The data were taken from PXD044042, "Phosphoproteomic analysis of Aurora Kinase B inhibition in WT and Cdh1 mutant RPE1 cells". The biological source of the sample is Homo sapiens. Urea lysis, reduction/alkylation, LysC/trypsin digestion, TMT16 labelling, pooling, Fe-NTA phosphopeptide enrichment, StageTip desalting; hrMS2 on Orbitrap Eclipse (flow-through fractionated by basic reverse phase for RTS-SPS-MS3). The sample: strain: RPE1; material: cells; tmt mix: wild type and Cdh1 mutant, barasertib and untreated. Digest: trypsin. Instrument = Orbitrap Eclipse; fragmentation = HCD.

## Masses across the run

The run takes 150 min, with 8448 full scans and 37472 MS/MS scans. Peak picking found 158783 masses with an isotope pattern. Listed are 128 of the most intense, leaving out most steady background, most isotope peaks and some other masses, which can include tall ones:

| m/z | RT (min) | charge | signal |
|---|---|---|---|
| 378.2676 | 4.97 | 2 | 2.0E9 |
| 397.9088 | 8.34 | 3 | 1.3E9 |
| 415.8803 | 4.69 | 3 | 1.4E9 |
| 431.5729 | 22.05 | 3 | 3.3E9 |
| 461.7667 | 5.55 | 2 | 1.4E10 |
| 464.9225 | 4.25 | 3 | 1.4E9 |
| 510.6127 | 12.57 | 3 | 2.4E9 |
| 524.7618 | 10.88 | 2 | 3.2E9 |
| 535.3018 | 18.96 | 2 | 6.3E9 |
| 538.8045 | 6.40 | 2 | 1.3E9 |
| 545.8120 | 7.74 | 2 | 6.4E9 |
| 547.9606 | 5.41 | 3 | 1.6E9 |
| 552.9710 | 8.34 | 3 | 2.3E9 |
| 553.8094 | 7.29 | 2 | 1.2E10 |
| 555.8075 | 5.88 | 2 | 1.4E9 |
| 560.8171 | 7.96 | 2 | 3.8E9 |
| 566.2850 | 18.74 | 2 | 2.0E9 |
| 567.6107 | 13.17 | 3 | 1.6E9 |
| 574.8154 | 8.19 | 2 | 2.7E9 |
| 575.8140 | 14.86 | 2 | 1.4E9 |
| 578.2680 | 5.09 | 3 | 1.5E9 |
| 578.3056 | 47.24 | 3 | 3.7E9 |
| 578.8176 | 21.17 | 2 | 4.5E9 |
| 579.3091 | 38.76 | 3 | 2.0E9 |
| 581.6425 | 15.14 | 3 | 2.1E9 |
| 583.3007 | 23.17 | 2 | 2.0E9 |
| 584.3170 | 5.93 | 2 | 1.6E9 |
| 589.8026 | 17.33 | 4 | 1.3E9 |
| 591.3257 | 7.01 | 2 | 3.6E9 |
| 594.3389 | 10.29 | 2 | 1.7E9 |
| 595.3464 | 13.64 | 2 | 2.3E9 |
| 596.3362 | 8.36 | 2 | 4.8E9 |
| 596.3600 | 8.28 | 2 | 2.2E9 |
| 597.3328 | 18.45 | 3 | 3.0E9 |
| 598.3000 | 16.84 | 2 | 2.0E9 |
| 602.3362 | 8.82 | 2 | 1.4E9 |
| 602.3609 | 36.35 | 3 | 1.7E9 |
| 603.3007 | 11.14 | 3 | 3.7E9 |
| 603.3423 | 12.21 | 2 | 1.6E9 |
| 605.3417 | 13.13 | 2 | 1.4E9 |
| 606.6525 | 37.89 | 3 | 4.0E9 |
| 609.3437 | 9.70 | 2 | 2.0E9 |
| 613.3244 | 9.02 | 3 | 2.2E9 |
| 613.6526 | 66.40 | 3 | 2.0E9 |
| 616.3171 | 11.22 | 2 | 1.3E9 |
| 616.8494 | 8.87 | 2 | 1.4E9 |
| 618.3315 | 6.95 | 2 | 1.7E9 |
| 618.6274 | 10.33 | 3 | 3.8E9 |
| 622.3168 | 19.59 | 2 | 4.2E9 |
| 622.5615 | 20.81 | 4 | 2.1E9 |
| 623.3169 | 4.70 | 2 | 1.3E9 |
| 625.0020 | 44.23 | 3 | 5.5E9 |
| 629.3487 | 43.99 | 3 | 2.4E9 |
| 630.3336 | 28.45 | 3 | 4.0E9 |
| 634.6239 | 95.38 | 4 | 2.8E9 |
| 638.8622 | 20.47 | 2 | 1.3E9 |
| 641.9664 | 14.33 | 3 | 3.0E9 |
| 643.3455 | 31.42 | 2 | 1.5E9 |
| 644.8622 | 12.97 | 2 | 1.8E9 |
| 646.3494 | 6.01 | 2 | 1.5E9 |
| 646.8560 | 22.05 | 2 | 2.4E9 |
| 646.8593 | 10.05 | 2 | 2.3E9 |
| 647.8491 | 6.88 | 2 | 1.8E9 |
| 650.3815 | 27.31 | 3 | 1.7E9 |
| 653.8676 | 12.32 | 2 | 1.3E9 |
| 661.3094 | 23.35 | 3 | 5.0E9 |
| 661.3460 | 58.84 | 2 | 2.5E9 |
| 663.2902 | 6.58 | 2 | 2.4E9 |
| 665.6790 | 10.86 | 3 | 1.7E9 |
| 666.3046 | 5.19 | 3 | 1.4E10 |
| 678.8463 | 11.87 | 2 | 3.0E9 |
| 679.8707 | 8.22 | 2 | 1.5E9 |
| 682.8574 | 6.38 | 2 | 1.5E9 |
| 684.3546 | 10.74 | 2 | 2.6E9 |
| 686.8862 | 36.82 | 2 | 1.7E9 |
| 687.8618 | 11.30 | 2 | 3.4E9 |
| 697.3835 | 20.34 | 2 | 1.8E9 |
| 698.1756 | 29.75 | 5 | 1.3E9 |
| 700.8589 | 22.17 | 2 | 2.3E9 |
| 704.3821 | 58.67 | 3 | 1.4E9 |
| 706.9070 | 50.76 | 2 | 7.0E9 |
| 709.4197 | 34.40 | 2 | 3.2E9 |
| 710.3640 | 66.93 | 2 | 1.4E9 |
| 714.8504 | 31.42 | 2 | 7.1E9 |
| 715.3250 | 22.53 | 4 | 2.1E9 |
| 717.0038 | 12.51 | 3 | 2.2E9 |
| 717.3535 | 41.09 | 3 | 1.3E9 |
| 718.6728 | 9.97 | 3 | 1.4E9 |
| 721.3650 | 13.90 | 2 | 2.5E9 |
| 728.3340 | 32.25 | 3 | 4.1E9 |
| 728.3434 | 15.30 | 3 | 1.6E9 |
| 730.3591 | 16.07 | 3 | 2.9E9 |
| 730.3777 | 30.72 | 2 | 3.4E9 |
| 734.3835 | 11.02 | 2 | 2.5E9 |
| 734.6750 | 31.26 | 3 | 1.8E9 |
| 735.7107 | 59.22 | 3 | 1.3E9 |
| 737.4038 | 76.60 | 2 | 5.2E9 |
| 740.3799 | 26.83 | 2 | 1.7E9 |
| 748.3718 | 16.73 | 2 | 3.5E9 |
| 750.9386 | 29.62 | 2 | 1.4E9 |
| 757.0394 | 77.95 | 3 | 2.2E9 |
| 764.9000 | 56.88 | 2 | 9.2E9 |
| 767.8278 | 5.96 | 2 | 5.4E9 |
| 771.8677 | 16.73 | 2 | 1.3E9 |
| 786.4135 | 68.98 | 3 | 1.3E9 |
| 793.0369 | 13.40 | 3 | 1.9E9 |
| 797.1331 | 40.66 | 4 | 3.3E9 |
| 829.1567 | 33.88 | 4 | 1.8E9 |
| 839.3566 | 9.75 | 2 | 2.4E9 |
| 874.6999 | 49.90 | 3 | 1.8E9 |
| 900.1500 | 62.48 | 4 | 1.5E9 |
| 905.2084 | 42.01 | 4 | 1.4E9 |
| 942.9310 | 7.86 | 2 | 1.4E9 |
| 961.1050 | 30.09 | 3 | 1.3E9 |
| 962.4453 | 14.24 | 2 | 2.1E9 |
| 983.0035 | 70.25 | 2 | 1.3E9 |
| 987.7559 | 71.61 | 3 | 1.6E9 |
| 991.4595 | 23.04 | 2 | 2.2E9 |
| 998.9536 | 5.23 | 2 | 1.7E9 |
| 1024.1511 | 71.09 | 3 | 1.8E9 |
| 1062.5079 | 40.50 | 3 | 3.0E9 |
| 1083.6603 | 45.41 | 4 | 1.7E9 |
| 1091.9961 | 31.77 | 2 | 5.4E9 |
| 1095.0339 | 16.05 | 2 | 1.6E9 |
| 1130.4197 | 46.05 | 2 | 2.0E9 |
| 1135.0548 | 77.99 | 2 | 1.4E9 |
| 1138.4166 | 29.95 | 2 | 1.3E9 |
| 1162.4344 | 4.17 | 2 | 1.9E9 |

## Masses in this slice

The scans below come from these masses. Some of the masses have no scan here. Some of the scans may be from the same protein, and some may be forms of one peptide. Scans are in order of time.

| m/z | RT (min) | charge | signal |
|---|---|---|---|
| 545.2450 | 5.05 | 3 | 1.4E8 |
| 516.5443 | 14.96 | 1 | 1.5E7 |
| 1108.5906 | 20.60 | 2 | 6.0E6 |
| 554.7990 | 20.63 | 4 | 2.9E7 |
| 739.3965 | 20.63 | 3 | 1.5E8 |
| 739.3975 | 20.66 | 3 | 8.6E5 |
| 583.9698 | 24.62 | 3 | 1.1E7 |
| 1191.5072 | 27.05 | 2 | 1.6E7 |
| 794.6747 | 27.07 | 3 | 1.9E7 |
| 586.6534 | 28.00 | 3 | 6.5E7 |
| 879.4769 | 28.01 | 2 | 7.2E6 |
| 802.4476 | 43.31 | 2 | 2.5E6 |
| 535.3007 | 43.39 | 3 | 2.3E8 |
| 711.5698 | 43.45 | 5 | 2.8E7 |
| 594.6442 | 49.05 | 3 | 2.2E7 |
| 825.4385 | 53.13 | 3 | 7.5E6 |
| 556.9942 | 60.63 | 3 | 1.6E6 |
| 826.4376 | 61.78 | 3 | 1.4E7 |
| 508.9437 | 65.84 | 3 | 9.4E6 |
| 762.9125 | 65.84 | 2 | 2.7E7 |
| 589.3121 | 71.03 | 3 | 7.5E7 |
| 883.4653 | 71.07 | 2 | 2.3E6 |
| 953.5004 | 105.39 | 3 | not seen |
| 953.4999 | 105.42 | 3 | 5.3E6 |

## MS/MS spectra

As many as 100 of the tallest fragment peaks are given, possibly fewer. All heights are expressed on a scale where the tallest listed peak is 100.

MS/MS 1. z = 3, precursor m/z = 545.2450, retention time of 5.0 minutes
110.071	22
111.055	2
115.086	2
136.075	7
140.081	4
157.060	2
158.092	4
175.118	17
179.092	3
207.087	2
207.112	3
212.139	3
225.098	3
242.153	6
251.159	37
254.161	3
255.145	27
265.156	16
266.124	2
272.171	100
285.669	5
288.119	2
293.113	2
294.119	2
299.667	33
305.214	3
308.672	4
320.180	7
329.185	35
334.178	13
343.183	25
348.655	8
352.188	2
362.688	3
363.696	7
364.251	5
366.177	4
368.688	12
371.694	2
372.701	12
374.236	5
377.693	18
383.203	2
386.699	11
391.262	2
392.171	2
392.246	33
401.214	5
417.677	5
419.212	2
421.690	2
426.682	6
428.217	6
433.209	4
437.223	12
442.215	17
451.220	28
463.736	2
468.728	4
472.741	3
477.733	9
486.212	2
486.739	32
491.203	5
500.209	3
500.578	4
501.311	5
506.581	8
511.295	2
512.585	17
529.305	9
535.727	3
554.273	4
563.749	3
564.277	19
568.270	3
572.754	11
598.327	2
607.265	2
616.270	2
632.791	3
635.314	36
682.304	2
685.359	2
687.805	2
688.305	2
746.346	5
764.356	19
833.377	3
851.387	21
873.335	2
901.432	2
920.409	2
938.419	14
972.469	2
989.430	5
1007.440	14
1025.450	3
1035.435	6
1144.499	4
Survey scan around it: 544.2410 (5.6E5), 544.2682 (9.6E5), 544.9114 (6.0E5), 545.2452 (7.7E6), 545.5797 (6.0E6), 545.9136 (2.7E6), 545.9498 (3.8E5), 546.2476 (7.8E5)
Peptide matches:
- [TMTpro]-SHS[Phospho]SSEAYEPR | 0.98
Protein: Protein AHNAK2 (AHNAK2, Q8IVF2)
Ions assigned:
272.171,y2
635.314,y5
299.667,b3-H3PO4²⁺
392.246,b1
486.739,b7-H3PO4²⁺
451.220,b6-H3PO4²⁺
255.145,y2-NH3
343.183,b4-H3PO4²⁺
110.071,immonium H
851.387,y7
764.356,y6
564.277,y4
175.118,y1
512.585,parent-H3PO4³⁺
265.156,b2²⁺
1007.440,y9-H3PO4
938.419,y8
386.699,b5-H3PO4²⁺
572.754,y10-H3PO4²⁺
529.305,b2
348.655,b3²⁺
136.075,immonium Y
426.682,b5-H2O²⁺
501.311,a2
401.214,y3
746.346,y6-H2O
364.251,a1
491.203,b6-H2O²⁺
1144.499,y10-H3PO4
158.092,y1-NH3
500.209,b6²⁺
305.214,intact tag
254.161,y2-H2O
833.377,y7-H2O
568.270,b8-H3PO4²⁺
535.727,b7²⁺
632.791,b9-H3PO4²⁺
288.119,int(SEA)
598.327,b3-H3PO4
920.409,y8-H2O
511.295,b2-H2O
685.359,b4-H3PO4
972.469,b7-H3PO4
293.113,int(YE)
901.432,b6-H3PO4
392.171,b4²⁺
383.203,y3-H2O

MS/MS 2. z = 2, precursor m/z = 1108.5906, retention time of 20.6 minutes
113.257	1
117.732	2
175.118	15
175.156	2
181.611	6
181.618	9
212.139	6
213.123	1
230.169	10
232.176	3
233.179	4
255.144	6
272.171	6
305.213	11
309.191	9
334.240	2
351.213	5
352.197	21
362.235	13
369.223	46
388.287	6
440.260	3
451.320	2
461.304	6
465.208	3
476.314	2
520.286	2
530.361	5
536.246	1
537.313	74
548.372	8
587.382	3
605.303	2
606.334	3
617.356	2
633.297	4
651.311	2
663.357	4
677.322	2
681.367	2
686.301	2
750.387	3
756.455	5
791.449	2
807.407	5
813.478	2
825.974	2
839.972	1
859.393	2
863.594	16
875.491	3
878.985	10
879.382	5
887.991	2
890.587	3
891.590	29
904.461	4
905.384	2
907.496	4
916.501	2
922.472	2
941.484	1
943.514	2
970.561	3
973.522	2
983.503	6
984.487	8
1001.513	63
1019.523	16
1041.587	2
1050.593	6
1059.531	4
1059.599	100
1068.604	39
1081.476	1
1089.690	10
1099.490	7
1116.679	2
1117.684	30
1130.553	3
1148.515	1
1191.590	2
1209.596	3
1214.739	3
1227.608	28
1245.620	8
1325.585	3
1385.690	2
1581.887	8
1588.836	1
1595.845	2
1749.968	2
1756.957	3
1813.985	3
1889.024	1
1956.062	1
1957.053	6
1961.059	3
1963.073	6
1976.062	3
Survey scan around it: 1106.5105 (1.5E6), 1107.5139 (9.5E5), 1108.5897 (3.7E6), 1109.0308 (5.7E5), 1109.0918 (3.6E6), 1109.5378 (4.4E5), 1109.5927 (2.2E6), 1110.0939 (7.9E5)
Peptide matches:
- [TMTpro]-GPK[TMTpro]PEPPGSGS[Phospho]PAPPR | 0.90
- [TMTpro]-GPK[TMTpro]PEPPGS[Phospho]GSPAPPR | 0.05
Localization is not certain.
Protein: G patch domain-containing protein 8 (GPATCH8, Q9UKJ3)
Ions assigned for the leading candidate:
1059.599,parent-H3PO4²⁺
537.313,y5
1001.513,y11-H3PO4
369.223,y3
1117.684,b5
891.590,b3
1227.608,y13-H3PO4
352.197,y3-NH3
863.594,a3
175.118,y1
362.235,b1
305.213,intact tag
878.985,y15-H3PO4²⁺
1089.690,a5
1581.887,b11-H3PO4
1099.490,y11
255.144,y2-NH3
272.171,y2
756.455,int(PK[TMTpro]PE)
530.361,int(PK[TMTpro])
807.407,y9-H3PO4
351.213,y3-H2O
904.461,y10-H3PO4
663.357,y7-H3PO4
440.260,y4
750.387,y8-H3PO4
875.491,b13-H3PO4²⁺
1214.739,b6
606.334,y6-H3PO4
1756.957,y15-H3PO4
1130.553,y12-H3PO4
1325.585,y13
905.384,y9
1749.968,b13-H3PO4
791.449,b11-H3PO4²⁺
520.286,y5-NH3
334.240,a1
686.301,y6-H2O
839.972,b12-H3PO4²⁺
1081.476,y11-H2O

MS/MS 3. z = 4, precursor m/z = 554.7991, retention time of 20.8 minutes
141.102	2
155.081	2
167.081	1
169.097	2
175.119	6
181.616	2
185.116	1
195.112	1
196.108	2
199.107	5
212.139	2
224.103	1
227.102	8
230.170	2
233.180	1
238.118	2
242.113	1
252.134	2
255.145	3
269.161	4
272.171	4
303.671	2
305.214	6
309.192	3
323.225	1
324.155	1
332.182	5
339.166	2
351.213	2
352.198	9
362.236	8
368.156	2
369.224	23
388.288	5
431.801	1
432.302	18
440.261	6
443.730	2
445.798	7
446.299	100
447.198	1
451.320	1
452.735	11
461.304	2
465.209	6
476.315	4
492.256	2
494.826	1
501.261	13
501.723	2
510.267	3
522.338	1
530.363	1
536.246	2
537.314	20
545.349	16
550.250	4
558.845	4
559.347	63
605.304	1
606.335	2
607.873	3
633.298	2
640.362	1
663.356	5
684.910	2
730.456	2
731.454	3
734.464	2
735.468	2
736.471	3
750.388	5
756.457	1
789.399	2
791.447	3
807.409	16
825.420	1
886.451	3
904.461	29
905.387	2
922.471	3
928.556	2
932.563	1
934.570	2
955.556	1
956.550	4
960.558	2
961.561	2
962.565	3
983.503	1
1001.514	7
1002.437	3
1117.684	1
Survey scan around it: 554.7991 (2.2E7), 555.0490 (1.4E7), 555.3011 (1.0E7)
Same neutral mass as scan 2, at another charge and at about the same time. The peaks in common include that scan's b1, b5, y1, y2, y3, y4, y5 and y9.
Peptide matches:
- [TMTpro]-GPK[TMTpro]PEPPGSGS[Phospho]PAPPR | 0.99
Protein: G patch domain-containing protein 8 (GPATCH8, Q9UKJ3)
Ions assigned:
446.299,b3²⁺
559.347,b5²⁺
904.461,y10-H3PO4
369.224,y3
537.314,y5
807.409,y9-H3PO4
501.261,y11-H3PO4²⁺
452.735,y10-H3PO4²⁺
352.198,y3-NH3
227.102,int(PE)
362.236,b1
1001.514,y11-H3PO4
440.261,y4
175.119,y1
305.214,intact tag
663.356,y7-H3PO4
750.388,y8-H3PO4
199.107,int(PE-CO)
332.182,y7-H3PO4²⁺
550.250,y11²⁺
272.171,y2
269.161,y5²⁺
607.873,b6²⁺
1002.437,y10
791.447,b11-H3PO4²⁺
255.145,y2-NH3
252.134,int(PPG)
501.723,y10²⁺
141.102,int(PA-CO)
303.671,y6-H3PO4²⁺
606.335,y6-H3PO4
351.213,y3-H2O
169.097,int(PA)
155.081,int(PG)
684.910,b8²⁺
905.387,y9
339.166,int(PPGS)
185.116,y3²⁺
324.155,int(PEP)
756.457,int(PK[TMTpro]PE)
224.103,int(PGS-H2O)
530.363,int(PK[TMTpro])
1117.684,b5
195.112,int(PP)
242.113,int(PGS)
494.826,b4²⁺

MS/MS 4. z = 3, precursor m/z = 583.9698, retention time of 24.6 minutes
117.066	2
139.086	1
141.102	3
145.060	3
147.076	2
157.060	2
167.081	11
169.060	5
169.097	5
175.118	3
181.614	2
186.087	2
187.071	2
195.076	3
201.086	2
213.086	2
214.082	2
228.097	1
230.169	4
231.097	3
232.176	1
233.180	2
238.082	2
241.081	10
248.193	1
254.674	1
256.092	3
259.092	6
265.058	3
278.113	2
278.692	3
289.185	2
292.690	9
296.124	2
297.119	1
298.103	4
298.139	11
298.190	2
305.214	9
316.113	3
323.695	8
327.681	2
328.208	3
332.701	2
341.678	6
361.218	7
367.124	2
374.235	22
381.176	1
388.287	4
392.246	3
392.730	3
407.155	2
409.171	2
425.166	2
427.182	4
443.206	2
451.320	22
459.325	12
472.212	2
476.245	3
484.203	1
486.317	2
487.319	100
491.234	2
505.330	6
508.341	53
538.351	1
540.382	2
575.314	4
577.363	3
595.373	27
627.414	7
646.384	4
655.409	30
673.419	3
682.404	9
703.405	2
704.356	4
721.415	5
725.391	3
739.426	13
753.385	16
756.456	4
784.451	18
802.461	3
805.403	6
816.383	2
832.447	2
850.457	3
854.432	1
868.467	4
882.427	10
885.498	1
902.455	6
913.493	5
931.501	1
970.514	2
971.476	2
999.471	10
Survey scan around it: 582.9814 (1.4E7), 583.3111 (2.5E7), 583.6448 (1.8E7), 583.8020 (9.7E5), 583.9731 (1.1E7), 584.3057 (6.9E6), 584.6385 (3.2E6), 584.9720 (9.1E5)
Peptide matches:
- [TMTpro]-S[Phospho]LPAEEGSSGK[TMTpro] | 0.99
Protein: G patch domain-containing protein 8 (GPATCH8, Q9UKJ3)
Ions assigned:
487.319,b2-H3PO4
508.341,y2
655.409,b4-H3PO4
595.373,y3
451.320,y1
784.451,b5-H3PO4
753.385,b4
739.426,y5
298.139,int(PAE)
882.427,b5
241.081,int(EE-H2O)
682.404,y4
305.214,intact tag
259.092,int(EE)
169.097,int(PA)
913.493,b6-H3PO4
169.060,int(EG-H2O)
721.415,y5-H2O
427.182,int(PAEE)
298.103,int(EEG-H2O)
868.467,y6
725.391,a4
145.060,int(GS)
141.102,int(PA-CO)
316.113,int(EEG)
577.363,y3-H2O
231.097,int(EE-CO)
850.457,y6-H2O
298.190,y3²⁺
187.071,int(EG)
970.514,b7-H3PO4
201.086,int(AE)
472.212,b1
289.185,y3-H2O²⁺
117.066,int(GS-CO)
332.701,y4-H2O²⁺
854.432,a5
484.203,int(PAEEG)
254.674,y2²⁺

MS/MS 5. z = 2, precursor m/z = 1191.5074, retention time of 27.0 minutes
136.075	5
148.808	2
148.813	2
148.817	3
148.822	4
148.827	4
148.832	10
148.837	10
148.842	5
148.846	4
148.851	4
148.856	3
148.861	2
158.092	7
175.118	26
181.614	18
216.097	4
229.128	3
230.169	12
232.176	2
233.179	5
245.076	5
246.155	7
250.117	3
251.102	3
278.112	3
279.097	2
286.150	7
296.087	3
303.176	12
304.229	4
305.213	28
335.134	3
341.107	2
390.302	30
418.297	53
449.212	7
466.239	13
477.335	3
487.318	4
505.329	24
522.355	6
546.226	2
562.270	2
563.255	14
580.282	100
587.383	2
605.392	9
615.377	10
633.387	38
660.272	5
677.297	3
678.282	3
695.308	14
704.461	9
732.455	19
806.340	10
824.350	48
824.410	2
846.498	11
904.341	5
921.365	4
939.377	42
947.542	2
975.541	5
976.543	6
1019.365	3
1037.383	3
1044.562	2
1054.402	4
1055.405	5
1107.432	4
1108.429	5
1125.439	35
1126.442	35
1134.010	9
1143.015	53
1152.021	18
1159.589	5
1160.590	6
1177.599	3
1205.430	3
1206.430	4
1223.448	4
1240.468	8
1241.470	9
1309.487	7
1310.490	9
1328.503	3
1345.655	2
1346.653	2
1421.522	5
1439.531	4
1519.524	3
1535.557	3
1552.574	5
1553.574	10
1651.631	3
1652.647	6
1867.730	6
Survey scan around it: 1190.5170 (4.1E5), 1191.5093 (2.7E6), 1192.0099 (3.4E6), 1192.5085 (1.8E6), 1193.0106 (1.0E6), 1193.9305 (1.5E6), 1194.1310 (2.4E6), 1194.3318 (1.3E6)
Peptide matches:
- [TMTpro]-LSQVNES[Phospho]DADDEDNYGAR | 0.99
Protein: Protocadherin Fat 4 (FAT4, Q6V0I7)
Ions assigned:
580.282,y5
418.297,b1
824.350,y7
939.377,y8
633.387,b3
1126.442,y10 M+1
1125.439,y10
390.302,a1
305.213,intact tag
175.118,y1
505.329,b2
732.455,b4
563.255,y5-NH3
695.308,y6
466.239,y4
303.176,y3
846.498,b5
615.377,b3-H2O
806.340,y7-H2O
605.392,a3
1310.490,y12-H3PO4 M+1
1241.470,y11 M+1
704.461,a4
1240.468,y11
286.150,y3-NH3
1309.487,y12-H3PO4
158.092,y1-NH3
246.155,y2
449.212,y4-NH3
1160.590,b8-H3PO4 M+1
976.543,b6 M+1
1159.589,b8-H3PO4
1108.429,y10-H2O M+1
136.075,immonium Y
1055.405,y9 M+1
975.541,b6
1552.574,y14-H3PO4
245.076,int(DE)
487.318,b2-H2O
1054.402,y9
921.365,y8-H2O
216.097,int(SQ)
1223.448,y11-NH3
1107.432,y10-H2O
678.282,y6-NH3
278.112,int(NY)
477.335,a2
229.128,y2-NH3
1037.383,y9-NH3
250.117,int(NY-CO)
677.297,y6-H2O
335.134,int(NYG)
1651.631,y15-H3PO4
1346.653,b10-H3PO4 M+1
1044.562,b7-H3PO4
947.542,a6
1345.655,b10-H3PO4

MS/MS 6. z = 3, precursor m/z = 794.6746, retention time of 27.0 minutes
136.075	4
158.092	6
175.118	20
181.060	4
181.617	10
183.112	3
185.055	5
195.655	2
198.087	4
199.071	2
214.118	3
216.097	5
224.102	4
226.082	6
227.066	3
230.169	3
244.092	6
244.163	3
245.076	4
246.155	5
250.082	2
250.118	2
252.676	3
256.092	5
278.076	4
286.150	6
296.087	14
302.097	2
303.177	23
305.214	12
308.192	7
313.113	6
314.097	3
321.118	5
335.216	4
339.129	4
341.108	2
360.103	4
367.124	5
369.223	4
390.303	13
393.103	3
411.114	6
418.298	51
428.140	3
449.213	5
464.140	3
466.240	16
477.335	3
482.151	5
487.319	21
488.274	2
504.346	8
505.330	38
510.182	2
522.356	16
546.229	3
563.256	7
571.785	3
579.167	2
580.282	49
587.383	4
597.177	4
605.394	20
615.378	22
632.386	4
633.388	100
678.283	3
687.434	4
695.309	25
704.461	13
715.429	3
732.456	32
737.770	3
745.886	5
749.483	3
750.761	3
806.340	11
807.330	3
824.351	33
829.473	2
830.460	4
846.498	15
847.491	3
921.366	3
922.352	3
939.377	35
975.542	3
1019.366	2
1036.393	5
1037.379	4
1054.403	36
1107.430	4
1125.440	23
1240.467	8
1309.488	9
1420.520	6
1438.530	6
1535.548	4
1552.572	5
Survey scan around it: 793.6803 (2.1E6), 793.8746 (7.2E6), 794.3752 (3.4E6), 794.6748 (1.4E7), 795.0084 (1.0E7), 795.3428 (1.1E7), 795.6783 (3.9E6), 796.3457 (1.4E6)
The same neutral mass as scan 5, at another charge and at about the same time. Shared peaks include that scan's y4, y5, y6, y7, y8, y9, y10 and y11.
Peptide matches:
- [TMTpro]-LSQVNES[Phospho]DADDEDNYGAR | 0.99
Protein: Protocadherin Fat 4 (FAT4, Q6V0I7)
Ions assigned:
633.388,b3
418.298,b1
580.282,y5
505.330,b2
1054.403,y9
939.377,y8
824.351,y7
732.456,b4
695.309,y6
1125.440,y10
303.177,y3
615.378,b3-H2O
487.319,b2-H2O
605.394,a3
175.118,y1
466.240,y4
846.498,b5
704.461,a4
390.303,a1
305.214,intact tag
806.340,y7-H2O
1309.488,y12-H3PO4
1240.467,y11
563.256,y5-NH3
1438.530,y13-H3PO4
226.082,int(NE-H2O)
286.150,y3-NH3
244.092,int(NE)
158.092,y1-NH3
216.097,int(SQ)
1552.572,y14-H3PO4
1036.393,y9-H2O
449.213,y4-NH3
246.155,y2
1037.379,y9-NH3
1107.430,y10-H2O
360.103,int(DDE)
198.087,int(SQ-H2O)
136.075,immonium Y
245.076,int(DE)
922.352,y8-NH3
715.429,b4-NH3
678.283,y6-NH3
921.366,y8-H2O
477.335,a2
807.330,y7-NH3
227.066,int(DE-H2O)
214.118,int(VN)
975.542,b6
829.473,b5-NH3
302.097,int(DAD)

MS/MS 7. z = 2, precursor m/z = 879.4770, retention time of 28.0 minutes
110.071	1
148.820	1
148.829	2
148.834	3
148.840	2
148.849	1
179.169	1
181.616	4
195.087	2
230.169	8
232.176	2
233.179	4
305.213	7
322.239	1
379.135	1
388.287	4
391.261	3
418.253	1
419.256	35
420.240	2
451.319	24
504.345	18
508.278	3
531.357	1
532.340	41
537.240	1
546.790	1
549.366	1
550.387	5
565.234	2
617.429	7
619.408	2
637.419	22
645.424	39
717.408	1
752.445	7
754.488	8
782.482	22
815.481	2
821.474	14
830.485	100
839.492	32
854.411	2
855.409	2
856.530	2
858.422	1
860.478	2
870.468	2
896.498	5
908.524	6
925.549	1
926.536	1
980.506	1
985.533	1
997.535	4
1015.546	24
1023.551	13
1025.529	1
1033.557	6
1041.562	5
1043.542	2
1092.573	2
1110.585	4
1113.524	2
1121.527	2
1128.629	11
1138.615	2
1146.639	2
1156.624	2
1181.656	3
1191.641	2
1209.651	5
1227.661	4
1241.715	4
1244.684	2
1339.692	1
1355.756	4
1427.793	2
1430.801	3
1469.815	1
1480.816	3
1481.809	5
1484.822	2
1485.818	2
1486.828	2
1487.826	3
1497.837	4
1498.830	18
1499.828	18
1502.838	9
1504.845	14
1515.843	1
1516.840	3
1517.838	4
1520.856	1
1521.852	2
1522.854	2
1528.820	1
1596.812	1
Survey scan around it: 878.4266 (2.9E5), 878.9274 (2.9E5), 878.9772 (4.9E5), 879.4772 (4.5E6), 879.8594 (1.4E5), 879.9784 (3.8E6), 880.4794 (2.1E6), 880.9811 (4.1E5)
Peptide matches:
- [TMTpro]-NIIHGS[Phospho]DSVK[TMTpro] | 0.99
Protein: Putative nucleoside diphosphate kinase (NME2P1, O60361) (or a close relative)
Ions assigned:
830.485,parent-H3PO4²⁺
532.340,b2
645.424,b3
419.256,b1
451.319,y1
1015.546,y7-H3PO4
782.482,b4
637.419,y3
504.345,a2
821.474,y5-H3PO4
1023.551,b7-H3PO4
1128.629,y8-H3PO4
754.488,a4
305.213,intact tag
752.445,y4
617.429,a3
908.524,b6-H3PO4
550.387,y2
1209.651,b9-H3PO4
1241.715,y9-H3PO4
1110.585,b8-H3PO4
391.261,a1
508.278,y7-H3PO4²⁺
1113.524,y7
870.468,parent-H2O²⁺
619.408,y3-H2O
1121.527,b7
195.087,int(HG)
110.071,immonium H
1339.692,y9

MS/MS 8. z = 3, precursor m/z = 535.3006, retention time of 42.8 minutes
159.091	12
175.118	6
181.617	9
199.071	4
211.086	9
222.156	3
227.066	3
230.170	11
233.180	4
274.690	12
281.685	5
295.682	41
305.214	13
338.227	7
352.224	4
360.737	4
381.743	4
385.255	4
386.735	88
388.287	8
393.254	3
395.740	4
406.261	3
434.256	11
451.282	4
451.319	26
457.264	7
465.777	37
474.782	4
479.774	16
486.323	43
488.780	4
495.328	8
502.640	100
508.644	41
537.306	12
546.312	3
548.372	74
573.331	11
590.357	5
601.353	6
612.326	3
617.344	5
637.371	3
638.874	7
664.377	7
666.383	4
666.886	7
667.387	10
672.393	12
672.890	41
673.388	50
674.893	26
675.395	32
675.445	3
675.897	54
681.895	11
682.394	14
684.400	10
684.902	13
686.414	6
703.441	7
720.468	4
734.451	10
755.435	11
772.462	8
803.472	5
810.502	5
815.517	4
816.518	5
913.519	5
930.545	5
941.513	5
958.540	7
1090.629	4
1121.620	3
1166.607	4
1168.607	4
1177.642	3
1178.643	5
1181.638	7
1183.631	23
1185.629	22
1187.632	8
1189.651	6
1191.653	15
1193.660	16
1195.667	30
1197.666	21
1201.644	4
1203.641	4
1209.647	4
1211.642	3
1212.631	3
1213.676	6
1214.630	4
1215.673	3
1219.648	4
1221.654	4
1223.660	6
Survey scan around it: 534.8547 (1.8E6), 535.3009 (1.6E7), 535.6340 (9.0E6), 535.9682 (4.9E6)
Peptide matches:
- [TMTpro]-ERLS[Phospho]WPK[TMTpro] | 0.99
Protein: Protein AHNAK2 (AHNAK2, Q8IVF2)
Ions assigned:
502.640,parent-H3PO4³⁺
386.735,b4-H3PO4²⁺
548.372,y2
295.682,b2²⁺
451.319,y1
479.774,b5-H3PO4²⁺
305.214,intact tag
274.690,y2²⁺
159.091,immonium W
573.331,b2-NH3
434.256,b1
734.451,y3
772.462,b4-H3PO4
703.441,b3
958.540,b5-H3PO4
686.414,b3-NH3
803.472,y4-H3PO4
590.357,b2
352.224,b3²⁺
675.445,a3
406.261,a1

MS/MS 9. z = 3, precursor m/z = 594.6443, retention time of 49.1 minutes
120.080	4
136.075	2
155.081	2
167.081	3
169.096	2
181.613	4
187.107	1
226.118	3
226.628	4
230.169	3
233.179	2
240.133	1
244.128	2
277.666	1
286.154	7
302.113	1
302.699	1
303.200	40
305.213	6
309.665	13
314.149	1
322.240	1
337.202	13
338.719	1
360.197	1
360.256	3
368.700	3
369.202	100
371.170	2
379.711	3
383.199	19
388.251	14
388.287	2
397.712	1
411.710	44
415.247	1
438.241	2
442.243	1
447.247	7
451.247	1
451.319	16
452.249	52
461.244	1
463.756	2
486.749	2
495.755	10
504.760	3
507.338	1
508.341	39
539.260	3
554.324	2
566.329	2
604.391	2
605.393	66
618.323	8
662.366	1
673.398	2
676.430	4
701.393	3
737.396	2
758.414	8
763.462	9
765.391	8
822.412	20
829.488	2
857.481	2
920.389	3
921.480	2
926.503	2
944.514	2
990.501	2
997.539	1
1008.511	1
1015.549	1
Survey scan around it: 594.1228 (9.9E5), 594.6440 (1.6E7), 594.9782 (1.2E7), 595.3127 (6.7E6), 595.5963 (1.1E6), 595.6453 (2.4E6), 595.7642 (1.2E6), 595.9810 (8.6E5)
Peptide matches:
- [TMTpro]-M[Oxidation]PS[Phospho]FGVSAPGK[TMTpro] | 0.99
Protein: Protein AHNAK2 (AHNAK2, Q8IVF2)
Ions assigned:
605.393,y3
452.249,b1
303.200,y3²⁺
508.341,y2
822.412,b5-H3PO4
451.319,y1
763.462,y5
618.323,b3-H3PO4
765.391,b4-H3PO4
305.213,intact tag
676.430,y4
120.080,immonium F
920.389,b5
226.118,int(APG)
169.096,int(AP)
921.480,b6-H3PO4
244.128,int(GVS)
155.081,int(PG)
1008.511,b7-H3PO4
338.719,y4²⁺
187.107,int(VS)

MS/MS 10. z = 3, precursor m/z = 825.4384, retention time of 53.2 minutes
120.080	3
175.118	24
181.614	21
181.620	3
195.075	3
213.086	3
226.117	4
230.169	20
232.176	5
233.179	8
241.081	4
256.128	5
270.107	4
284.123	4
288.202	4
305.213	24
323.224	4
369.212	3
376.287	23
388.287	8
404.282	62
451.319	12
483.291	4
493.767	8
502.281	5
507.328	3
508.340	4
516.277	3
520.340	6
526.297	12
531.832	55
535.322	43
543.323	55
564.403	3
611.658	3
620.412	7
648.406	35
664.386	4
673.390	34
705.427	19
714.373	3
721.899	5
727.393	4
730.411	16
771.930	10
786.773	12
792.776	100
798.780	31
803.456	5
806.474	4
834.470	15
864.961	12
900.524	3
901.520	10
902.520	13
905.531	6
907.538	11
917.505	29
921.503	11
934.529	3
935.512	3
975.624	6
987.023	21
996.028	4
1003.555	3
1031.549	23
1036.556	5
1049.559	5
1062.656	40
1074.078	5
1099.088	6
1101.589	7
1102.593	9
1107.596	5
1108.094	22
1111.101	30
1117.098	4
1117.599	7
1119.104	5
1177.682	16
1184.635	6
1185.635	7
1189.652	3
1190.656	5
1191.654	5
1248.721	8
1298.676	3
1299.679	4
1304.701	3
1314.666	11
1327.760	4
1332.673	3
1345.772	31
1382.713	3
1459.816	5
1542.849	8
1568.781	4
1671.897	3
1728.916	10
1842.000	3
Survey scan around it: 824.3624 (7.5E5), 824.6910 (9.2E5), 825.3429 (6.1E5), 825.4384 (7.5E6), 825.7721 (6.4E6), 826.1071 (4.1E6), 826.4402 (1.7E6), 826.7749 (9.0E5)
Peptide matches:
- [TMTpro]-VMLGET[Phospho]NPADSK[TMTpro]PGTIR | 0.99
Protein: Putative nucleoside diphosphate kinase (NME2P1, O60361) (or a close relative)
Ions assigned:
792.776,parent-H3PO4³⁺
404.282,b1
531.832,y7²⁺
543.323,y5
535.322,b2
1062.656,y7
648.406,b3
673.390,y10²⁺
1345.772,y10
917.505,b6-H3PO4
305.213,intact tag
175.118,y1
1031.549,b7-H3PO4
376.287,a1
987.023,y16-H3PO4²⁺
705.427,b4
1177.682,y8
730.411,y11²⁺
834.470,b5
864.961,y14-H3PO4²⁺
526.297,y5-NH3
921.503,y15-H3PO4²⁺
1314.666,b10-H3PO4
1728.916,y14-H3PO4
771.930,y12-H3PO4²⁺
1542.849,y12-H3PO4
1248.721,y9
620.412,a3
520.340,int(SK[TMTpro])
975.624,y6
721.899,y11-NH3²⁺
1459.816,y11
803.456,int(PADSK[TMTpro])
256.128,int(PGT)
664.386,y10-H2O²⁺
288.202,y2
806.474,a5
1327.760,y10-H2O
284.123,int(PAD)
1671.897,y13-H3PO4
369.212,int(PGTI)
1842.000,y15-H3PO4
507.328,a2

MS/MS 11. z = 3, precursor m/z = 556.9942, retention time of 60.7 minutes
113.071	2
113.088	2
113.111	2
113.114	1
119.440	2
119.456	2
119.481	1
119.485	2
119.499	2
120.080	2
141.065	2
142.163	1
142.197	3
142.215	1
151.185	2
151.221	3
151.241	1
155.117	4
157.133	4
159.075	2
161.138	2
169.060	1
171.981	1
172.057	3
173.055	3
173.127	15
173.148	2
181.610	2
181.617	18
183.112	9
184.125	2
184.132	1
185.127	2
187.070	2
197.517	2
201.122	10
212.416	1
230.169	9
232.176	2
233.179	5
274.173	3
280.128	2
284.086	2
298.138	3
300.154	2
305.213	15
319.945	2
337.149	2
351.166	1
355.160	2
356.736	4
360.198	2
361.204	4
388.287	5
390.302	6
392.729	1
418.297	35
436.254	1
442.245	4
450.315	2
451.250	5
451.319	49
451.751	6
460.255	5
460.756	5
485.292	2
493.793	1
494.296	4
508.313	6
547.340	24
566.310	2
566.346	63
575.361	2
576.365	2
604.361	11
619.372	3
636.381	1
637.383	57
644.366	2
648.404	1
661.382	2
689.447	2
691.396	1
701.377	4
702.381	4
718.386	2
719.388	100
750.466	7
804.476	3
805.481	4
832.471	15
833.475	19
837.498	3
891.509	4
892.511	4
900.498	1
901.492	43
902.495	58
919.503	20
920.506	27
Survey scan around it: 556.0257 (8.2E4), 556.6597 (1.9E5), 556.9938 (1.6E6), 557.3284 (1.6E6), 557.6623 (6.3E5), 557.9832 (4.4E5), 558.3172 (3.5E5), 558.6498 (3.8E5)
Peptide matches:
- [TMTpro]-LEGDLSLADK[TMTpro] | 0.99
Protein: Protein AHNAK2 (AHNAK2, Q8IVF2)
Ions assigned:
719.388,b4
566.346,y2
637.383,y3
451.319,y1
901.492,b6-H2O
418.297,b1
547.340,b2
919.503,b6
832.471,b5
305.213,intact tag
173.127,int(LS-CO)
604.361,b3
201.122,int(LS)
183.112,int(LS-H2O)
750.466,y4
390.302,a1
892.511,a6 M+1
157.133,int(LA-CO)
891.509,a6
701.377,b4-H2O
173.055,int(GD)
804.476,a5
837.498,y5
619.372,y3-H2O
576.365,a3
185.127,int(LA)
159.075,int(EG-CO)
187.070,int(EG)
300.154,int(LAD)
169.060,int(EG-H2O)
691.396,a4

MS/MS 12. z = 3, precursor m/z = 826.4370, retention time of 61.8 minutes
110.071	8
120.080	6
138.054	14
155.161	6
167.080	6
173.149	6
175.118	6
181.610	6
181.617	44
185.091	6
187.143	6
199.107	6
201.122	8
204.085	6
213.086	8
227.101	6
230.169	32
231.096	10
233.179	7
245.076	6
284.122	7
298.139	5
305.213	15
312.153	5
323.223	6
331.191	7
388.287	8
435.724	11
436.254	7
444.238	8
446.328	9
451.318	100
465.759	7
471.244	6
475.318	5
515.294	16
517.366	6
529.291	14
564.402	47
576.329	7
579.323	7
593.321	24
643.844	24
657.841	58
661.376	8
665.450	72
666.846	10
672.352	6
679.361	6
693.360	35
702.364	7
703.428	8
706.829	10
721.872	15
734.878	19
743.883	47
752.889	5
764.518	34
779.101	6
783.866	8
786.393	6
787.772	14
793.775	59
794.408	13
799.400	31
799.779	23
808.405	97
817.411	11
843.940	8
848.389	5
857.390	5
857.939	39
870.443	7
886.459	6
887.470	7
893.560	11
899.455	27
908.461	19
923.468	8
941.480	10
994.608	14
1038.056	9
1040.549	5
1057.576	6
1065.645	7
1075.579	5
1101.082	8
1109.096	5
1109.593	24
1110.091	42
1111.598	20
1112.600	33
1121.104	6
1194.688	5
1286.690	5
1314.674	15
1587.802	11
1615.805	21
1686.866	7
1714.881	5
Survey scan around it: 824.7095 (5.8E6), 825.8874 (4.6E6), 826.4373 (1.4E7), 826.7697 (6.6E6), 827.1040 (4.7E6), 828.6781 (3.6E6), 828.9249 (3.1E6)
Peptide matches:
- [TMTpro]-MS[Phospho]RPEAVQEATEVTLK[TMTpro] | 0.99
Protein: Protein AHNAK2 (AHNAK2, Q8IVF2)
Ions assigned:
451.318,y1
808.405,b12-H3PO4²⁺
665.450,y3
793.775,parent-H3PO4³⁺
657.841,b9-H3PO4²⁺
743.883,b11-H3PO4²⁺
564.402,y2
857.939,b13-H3PO4²⁺
693.360,b10-H3PO4²⁺
764.518,y4
593.321,b8-H3PO4²⁺
1615.805,b12-H3PO4
908.461,b14-H3PO4²⁺
305.213,intact tag
1314.674,b9-H3PO4
994.608,y6
529.291,b7-H3PO4²⁺
893.560,y5
706.829,b9²⁺
231.096,int(TE)
201.122,int(VT)
444.238,b5-H3PO4²⁺
661.376,b3-H3PO4
783.866,b11-H2O²⁺
213.086,int(TE-H2O)
436.254,b1
331.191,b3-H3PO4²⁺
887.470,b5-H3PO4
1065.645,y7
1057.576,b7-H3PO4
199.107,int(PE-CO)
227.101,int(PE)
1714.881,b13-H3PO4
298.139,int(PEA)
848.389,b12-H2O²⁺
857.390,b12²⁺
1194.688,y8

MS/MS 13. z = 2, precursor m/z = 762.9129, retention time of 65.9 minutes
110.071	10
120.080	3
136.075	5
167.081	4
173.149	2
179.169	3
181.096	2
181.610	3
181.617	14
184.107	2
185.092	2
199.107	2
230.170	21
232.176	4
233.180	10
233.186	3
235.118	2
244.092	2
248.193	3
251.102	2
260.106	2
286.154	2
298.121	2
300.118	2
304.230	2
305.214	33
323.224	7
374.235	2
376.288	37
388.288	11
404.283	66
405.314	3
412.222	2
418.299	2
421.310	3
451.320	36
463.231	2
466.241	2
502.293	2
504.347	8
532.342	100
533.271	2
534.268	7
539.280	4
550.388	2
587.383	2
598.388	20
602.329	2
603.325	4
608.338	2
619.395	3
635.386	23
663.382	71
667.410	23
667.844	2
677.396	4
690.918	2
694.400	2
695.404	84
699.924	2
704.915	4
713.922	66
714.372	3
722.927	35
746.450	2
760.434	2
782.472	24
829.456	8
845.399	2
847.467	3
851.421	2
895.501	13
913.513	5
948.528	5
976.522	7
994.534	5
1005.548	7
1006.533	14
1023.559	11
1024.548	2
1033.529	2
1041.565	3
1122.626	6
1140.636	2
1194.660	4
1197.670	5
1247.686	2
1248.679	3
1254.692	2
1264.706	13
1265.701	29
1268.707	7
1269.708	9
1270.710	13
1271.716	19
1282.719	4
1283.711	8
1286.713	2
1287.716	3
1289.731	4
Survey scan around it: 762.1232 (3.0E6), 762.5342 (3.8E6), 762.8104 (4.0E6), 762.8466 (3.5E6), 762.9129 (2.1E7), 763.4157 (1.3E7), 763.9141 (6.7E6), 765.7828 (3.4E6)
Peptide matches:
- [TMTpro]-VQMPS[Phospho]FK[TMTpro] | 0.99
Protein: Protein AHNAK2 (AHNAK2, Q8IVF2)
Ions assigned:
532.342,b2
663.382,b3
713.922,parent-H3PO4²⁺
404.283,b1
376.288,a1
451.320,y1
305.214,intact tag
635.386,a3
667.410,y3-H3PO4
598.388,y2
895.501,y5-H3PO4
1023.559,y6-H3PO4
504.347,a2
829.456,b5-H3PO4
976.522,b6-H3PO4
120.080,immonium F
760.434,b4
260.106,int(QM)

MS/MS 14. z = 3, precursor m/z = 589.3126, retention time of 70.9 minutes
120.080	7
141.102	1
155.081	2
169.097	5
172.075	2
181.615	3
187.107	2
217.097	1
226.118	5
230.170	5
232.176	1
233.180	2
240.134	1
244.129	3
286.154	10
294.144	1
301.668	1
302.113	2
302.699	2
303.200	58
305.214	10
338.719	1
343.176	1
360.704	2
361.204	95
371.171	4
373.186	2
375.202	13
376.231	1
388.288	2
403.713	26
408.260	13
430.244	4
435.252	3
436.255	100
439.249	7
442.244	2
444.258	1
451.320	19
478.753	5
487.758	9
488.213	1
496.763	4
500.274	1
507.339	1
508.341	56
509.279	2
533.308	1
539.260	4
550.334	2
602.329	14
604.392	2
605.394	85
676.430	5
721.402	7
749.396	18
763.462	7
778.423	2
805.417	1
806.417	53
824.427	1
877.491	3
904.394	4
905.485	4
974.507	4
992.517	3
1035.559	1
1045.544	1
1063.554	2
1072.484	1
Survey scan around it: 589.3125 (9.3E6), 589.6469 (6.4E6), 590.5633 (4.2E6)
Against scan 9, the neutral mass is about 16.00 Da lighter. Recurring here: that scan's y1, y2, y3, y3²⁺, y4, y4²⁺ and y5. Shifted by that mass: that scan's b1 to 436.255, b5 to 904.394.
Peptide matches:
- [TMTpro]-MPS[Phospho]FGVSAPGK[TMTpro] | 0.99
Protein: Protein AHNAK2 (AHNAK2, Q8IVF2)
Ions assigned:
436.255,b1
605.394,y3
303.200,y3²⁺
508.341,y2
806.417,b5-H3PO4
451.320,y1
749.396,b4-H3PO4
602.329,b3-H3PO4
408.260,a1
305.214,intact tag
763.462,y5
120.080,immonium F
676.430,y4
226.118,int(APG)
169.097,int(AP)
904.394,b5
905.485,b6-H3PO4
992.517,b7-H3PO4
244.129,int(GVS)
187.107,int(VS)
155.081,int(PG)
1063.554,b8-H3PO4
338.719,y4²⁺
141.102,int(AP-CO)
533.308,b2
1072.484,b7-H2O

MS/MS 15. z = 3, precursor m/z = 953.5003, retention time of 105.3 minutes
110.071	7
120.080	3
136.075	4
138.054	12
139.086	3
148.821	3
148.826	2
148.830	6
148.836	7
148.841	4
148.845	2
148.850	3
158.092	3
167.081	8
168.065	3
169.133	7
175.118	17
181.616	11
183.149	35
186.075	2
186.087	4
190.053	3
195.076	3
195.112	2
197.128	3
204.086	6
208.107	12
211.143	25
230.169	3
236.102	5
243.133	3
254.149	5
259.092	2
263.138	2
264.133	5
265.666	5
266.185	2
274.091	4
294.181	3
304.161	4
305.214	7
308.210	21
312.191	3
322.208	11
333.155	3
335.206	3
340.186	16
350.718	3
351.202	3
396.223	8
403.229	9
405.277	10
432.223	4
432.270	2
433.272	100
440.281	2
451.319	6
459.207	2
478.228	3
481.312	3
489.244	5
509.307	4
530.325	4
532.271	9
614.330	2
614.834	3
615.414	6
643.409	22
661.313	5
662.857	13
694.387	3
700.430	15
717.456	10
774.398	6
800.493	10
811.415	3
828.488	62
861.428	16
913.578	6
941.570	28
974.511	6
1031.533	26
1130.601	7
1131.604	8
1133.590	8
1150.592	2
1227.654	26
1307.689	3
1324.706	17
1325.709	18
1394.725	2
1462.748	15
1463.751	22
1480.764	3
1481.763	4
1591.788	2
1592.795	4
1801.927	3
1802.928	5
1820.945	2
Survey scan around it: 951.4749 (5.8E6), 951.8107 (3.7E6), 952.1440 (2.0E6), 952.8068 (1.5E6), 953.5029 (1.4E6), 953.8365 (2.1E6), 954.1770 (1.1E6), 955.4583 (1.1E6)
Peptide matches:
- [TMTpro]-QPIGQIPLESS[Phospho]PPVGLSIEEVER | 0.80
- [TMTpro]-QPIGQIPLES[Phospho]SPPVGLSIEEVER | 0.15
Localization is not certain.
Protein: Protocadherin Fat 4 (FAT4, Q6V0I7)
Ions assigned for the leading candidate:
433.272,b1
828.488,b5
183.149,int(PI-CO)
941.570,b6
1031.533,y9
1227.654,y11
211.143,int(PI)
643.409,b3
1325.709,y12 M+1
1324.706,y12
175.118,y1
340.186,int(PLE)
861.428,y7
700.430,b4
662.857,y12²⁺
405.277,a1
800.493,a5
532.271,y4
403.229,y3
1131.604,y10 M+1
396.223,int(PIGQ)
305.214,intact tag
1130.601,y10
169.133,int(PV-CO)
974.511,y8
774.398,y6
615.414,a3
913.578,a6
254.149,int(PVG)
661.313,y5
530.325,b2
186.087,int(GQ)
304.161,y2
1481.763,y14-H3PO4 M+1
509.307,int(PIGQI)
1307.689,y12-NH3
197.128,int(PV)
614.834,y11²⁺ M+1
158.092,y1-NH3
351.202,int(PPVG)
243.133,int(LE)
1480.764,y14-H3PO4
294.181,int(PPV)
195.112,int(PP)
259.092,int(EE)
459.207,int(SIEE)
614.330,y11²⁺

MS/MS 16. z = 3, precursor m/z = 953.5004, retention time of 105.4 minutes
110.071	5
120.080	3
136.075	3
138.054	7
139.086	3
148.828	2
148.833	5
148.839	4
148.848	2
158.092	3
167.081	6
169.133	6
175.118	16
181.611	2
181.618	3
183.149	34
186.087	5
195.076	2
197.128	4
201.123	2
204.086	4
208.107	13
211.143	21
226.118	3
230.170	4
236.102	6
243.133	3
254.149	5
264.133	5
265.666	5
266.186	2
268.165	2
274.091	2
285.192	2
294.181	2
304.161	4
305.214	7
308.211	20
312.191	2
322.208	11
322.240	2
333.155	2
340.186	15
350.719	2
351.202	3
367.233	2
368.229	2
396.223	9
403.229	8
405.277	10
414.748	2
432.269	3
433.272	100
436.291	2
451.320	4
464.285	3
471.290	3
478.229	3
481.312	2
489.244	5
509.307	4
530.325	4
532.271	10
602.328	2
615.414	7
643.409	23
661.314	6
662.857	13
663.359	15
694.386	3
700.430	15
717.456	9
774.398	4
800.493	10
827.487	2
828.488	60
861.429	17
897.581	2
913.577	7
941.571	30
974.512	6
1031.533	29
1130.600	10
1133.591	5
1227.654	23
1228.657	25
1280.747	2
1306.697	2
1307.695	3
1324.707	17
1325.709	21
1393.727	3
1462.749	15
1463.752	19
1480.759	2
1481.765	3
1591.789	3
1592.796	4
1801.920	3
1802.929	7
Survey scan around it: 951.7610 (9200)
Peptide matches:
- [TMTpro]-QPIGQIPLESS[Phospho]PPVGLSIEEVER | 0.95
- [TMTpro]-QPIGQIPLES[Phospho]SPPVGLSIEEVER | 0.05
Localization is not certain.
Protein: Protocadherin Fat 4 (FAT4, Q6V0I7)
Ions assigned for the leading candidate:
433.272,b1
828.488,b5
183.149,int(PI-CO)
941.571,b6
1031.533,y9
1228.657,y11 M+1
643.409,b3
1227.654,y11
211.143,int(PI)
1325.709,y12 M+1
861.429,y7
1324.707,y12
175.118,y1
340.186,int(PLE)
700.430,b4
663.359,y12²⁺ M+1
662.857,y12²⁺
405.277,a1
532.271,y4
800.493,a5
1130.600,y10
396.223,int(PIGQ)
403.229,y3
913.577,a6
615.414,a3
305.214,intact tag
661.314,y5
169.133,int(PV-CO)
974.512,y8
254.149,int(PVG)
186.087,int(GQ)
304.161,y2
530.325,b2
509.307,int(PIGQI)
774.398,y6
197.128,int(PV)
243.133,int(LE)
1481.765,y14-H3PO4 M+1
1393.727,y13-H3PO4
464.285,int(PPVGL)
1307.695,y12-H2O M+1
351.202,int(PPVG)
158.092,y1-NH3
1480.759,y14-H3PO4
367.233,int(PVGL)
201.123,int(LS)
268.165,int(PIG)
294.181,int(PPV)
1280.747,b9
1306.697,y12-H2O

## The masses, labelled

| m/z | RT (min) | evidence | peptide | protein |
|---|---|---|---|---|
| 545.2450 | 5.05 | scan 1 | [TMTpro]-SHS[Phospho]SSEAYEPR | AHNAK2 |
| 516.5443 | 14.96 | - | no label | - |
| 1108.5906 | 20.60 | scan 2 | [TMTpro]-GPK[TMTpro]PEPPGSGS[Phospho]PAPPR (site uncertain) | GPATCH8 |
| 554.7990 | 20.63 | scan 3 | [TMTpro]-GPK[TMTpro]PEPPGSGS[Phospho]PAPPR | GPATCH8 |
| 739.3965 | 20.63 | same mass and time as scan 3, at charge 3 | [TMTpro]-GPK[TMTpro]PEPPGSGS[Phospho]PAPPR | GPATCH8 |
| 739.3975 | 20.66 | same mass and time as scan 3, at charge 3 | [TMTpro]-GPK[TMTpro]PEPPGSGS[Phospho]PAPPR | GPATCH8 |
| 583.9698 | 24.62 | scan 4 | [TMTpro]-S[Phospho]LPAEEGSSGK[TMTpro] | GPATCH8 |
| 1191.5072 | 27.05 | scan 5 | [TMTpro]-LSQVNES[Phospho]DADDEDNYGAR | FAT4 |
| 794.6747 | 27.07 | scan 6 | [TMTpro]-LSQVNES[Phospho]DADDEDNYGAR | FAT4 |
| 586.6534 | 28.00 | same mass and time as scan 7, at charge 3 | [TMTpro]-NIIHGS[Phospho]DSVK[TMTpro] | NME2P1 (or a close relative) |
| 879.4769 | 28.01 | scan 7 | [TMTpro]-NIIHGS[Phospho]DSVK[TMTpro] | NME2P1 (or a close relative) |
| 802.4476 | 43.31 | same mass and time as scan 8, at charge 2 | [TMTpro]-ERLS[Phospho]WPK[TMTpro] | AHNAK2 |
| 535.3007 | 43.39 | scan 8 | [TMTpro]-ERLS[Phospho]WPK[TMTpro] | AHNAK2 |
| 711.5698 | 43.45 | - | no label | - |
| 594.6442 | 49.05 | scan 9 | [TMTpro]-M[Oxidation]PS[Phospho]FGVSAPGK[TMTpro] | AHNAK2 |
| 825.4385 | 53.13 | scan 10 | [TMTpro]-VMLGET[Phospho]NPADSK[TMTpro]PGTIR | NME2P1 (or a close relative) |
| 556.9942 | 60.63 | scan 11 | [TMTpro]-LEGDLSLADK[TMTpro] | AHNAK2 |
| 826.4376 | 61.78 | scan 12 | [TMTpro]-MS[Phospho]RPEAVQEATEVTLK[TMTpro] | AHNAK2 |
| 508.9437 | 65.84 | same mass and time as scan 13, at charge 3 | [TMTpro]-VQMPS[Phospho]FK[TMTpro] | AHNAK2 |
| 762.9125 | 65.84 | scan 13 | [TMTpro]-VQMPS[Phospho]FK[TMTpro] | AHNAK2 |
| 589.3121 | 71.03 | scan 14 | [TMTpro]-MPS[Phospho]FGVSAPGK[TMTpro] | AHNAK2 |
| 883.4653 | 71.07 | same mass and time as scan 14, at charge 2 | [TMTpro]-MPS[Phospho]FGVSAPGK[TMTpro] | AHNAK2 |
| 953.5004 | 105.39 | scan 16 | [TMTpro]-QPIGQIPLESS[Phospho]PPVGLSIEEVER (site uncertain) | FAT4 |
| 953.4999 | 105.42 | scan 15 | [TMTpro]-QPIGQIPLESS[Phospho]PPVGLSIEEVER (site uncertain) | FAT4 |

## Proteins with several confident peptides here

- Scans 1, 8, 9, 11, 12, 13 and 14: 6 peptides of Protein AHNAK2 (AHNAK2, Q8IVF2). These scans cover residues 101-116, 257-263, 278-288, 815-824, 840-850 and 1579-1585 of its 5795 residues.
- Scans 2, 3 and 4: 2 peptides of G patch domain-containing protein 8 (GPATCH8, Q9UKJ3). These scans cover residues 730-745 and 758-768 of its 1502 residues.
- Scans 5, 6, 15 and 16: 2 peptides of Protocadherin Fat 4 (FAT4, Q6V0I7). These scans cover residues 4772-4794 and 4870-4887 of its 4981 residues.
- Scans 7 and 10: 2 peptides of Putative nucleoside diphosphate kinase (NME2P1, O60361). These scans cover residues 74-90 and 100-109 of its 137 residues. Each could also come from a close relative.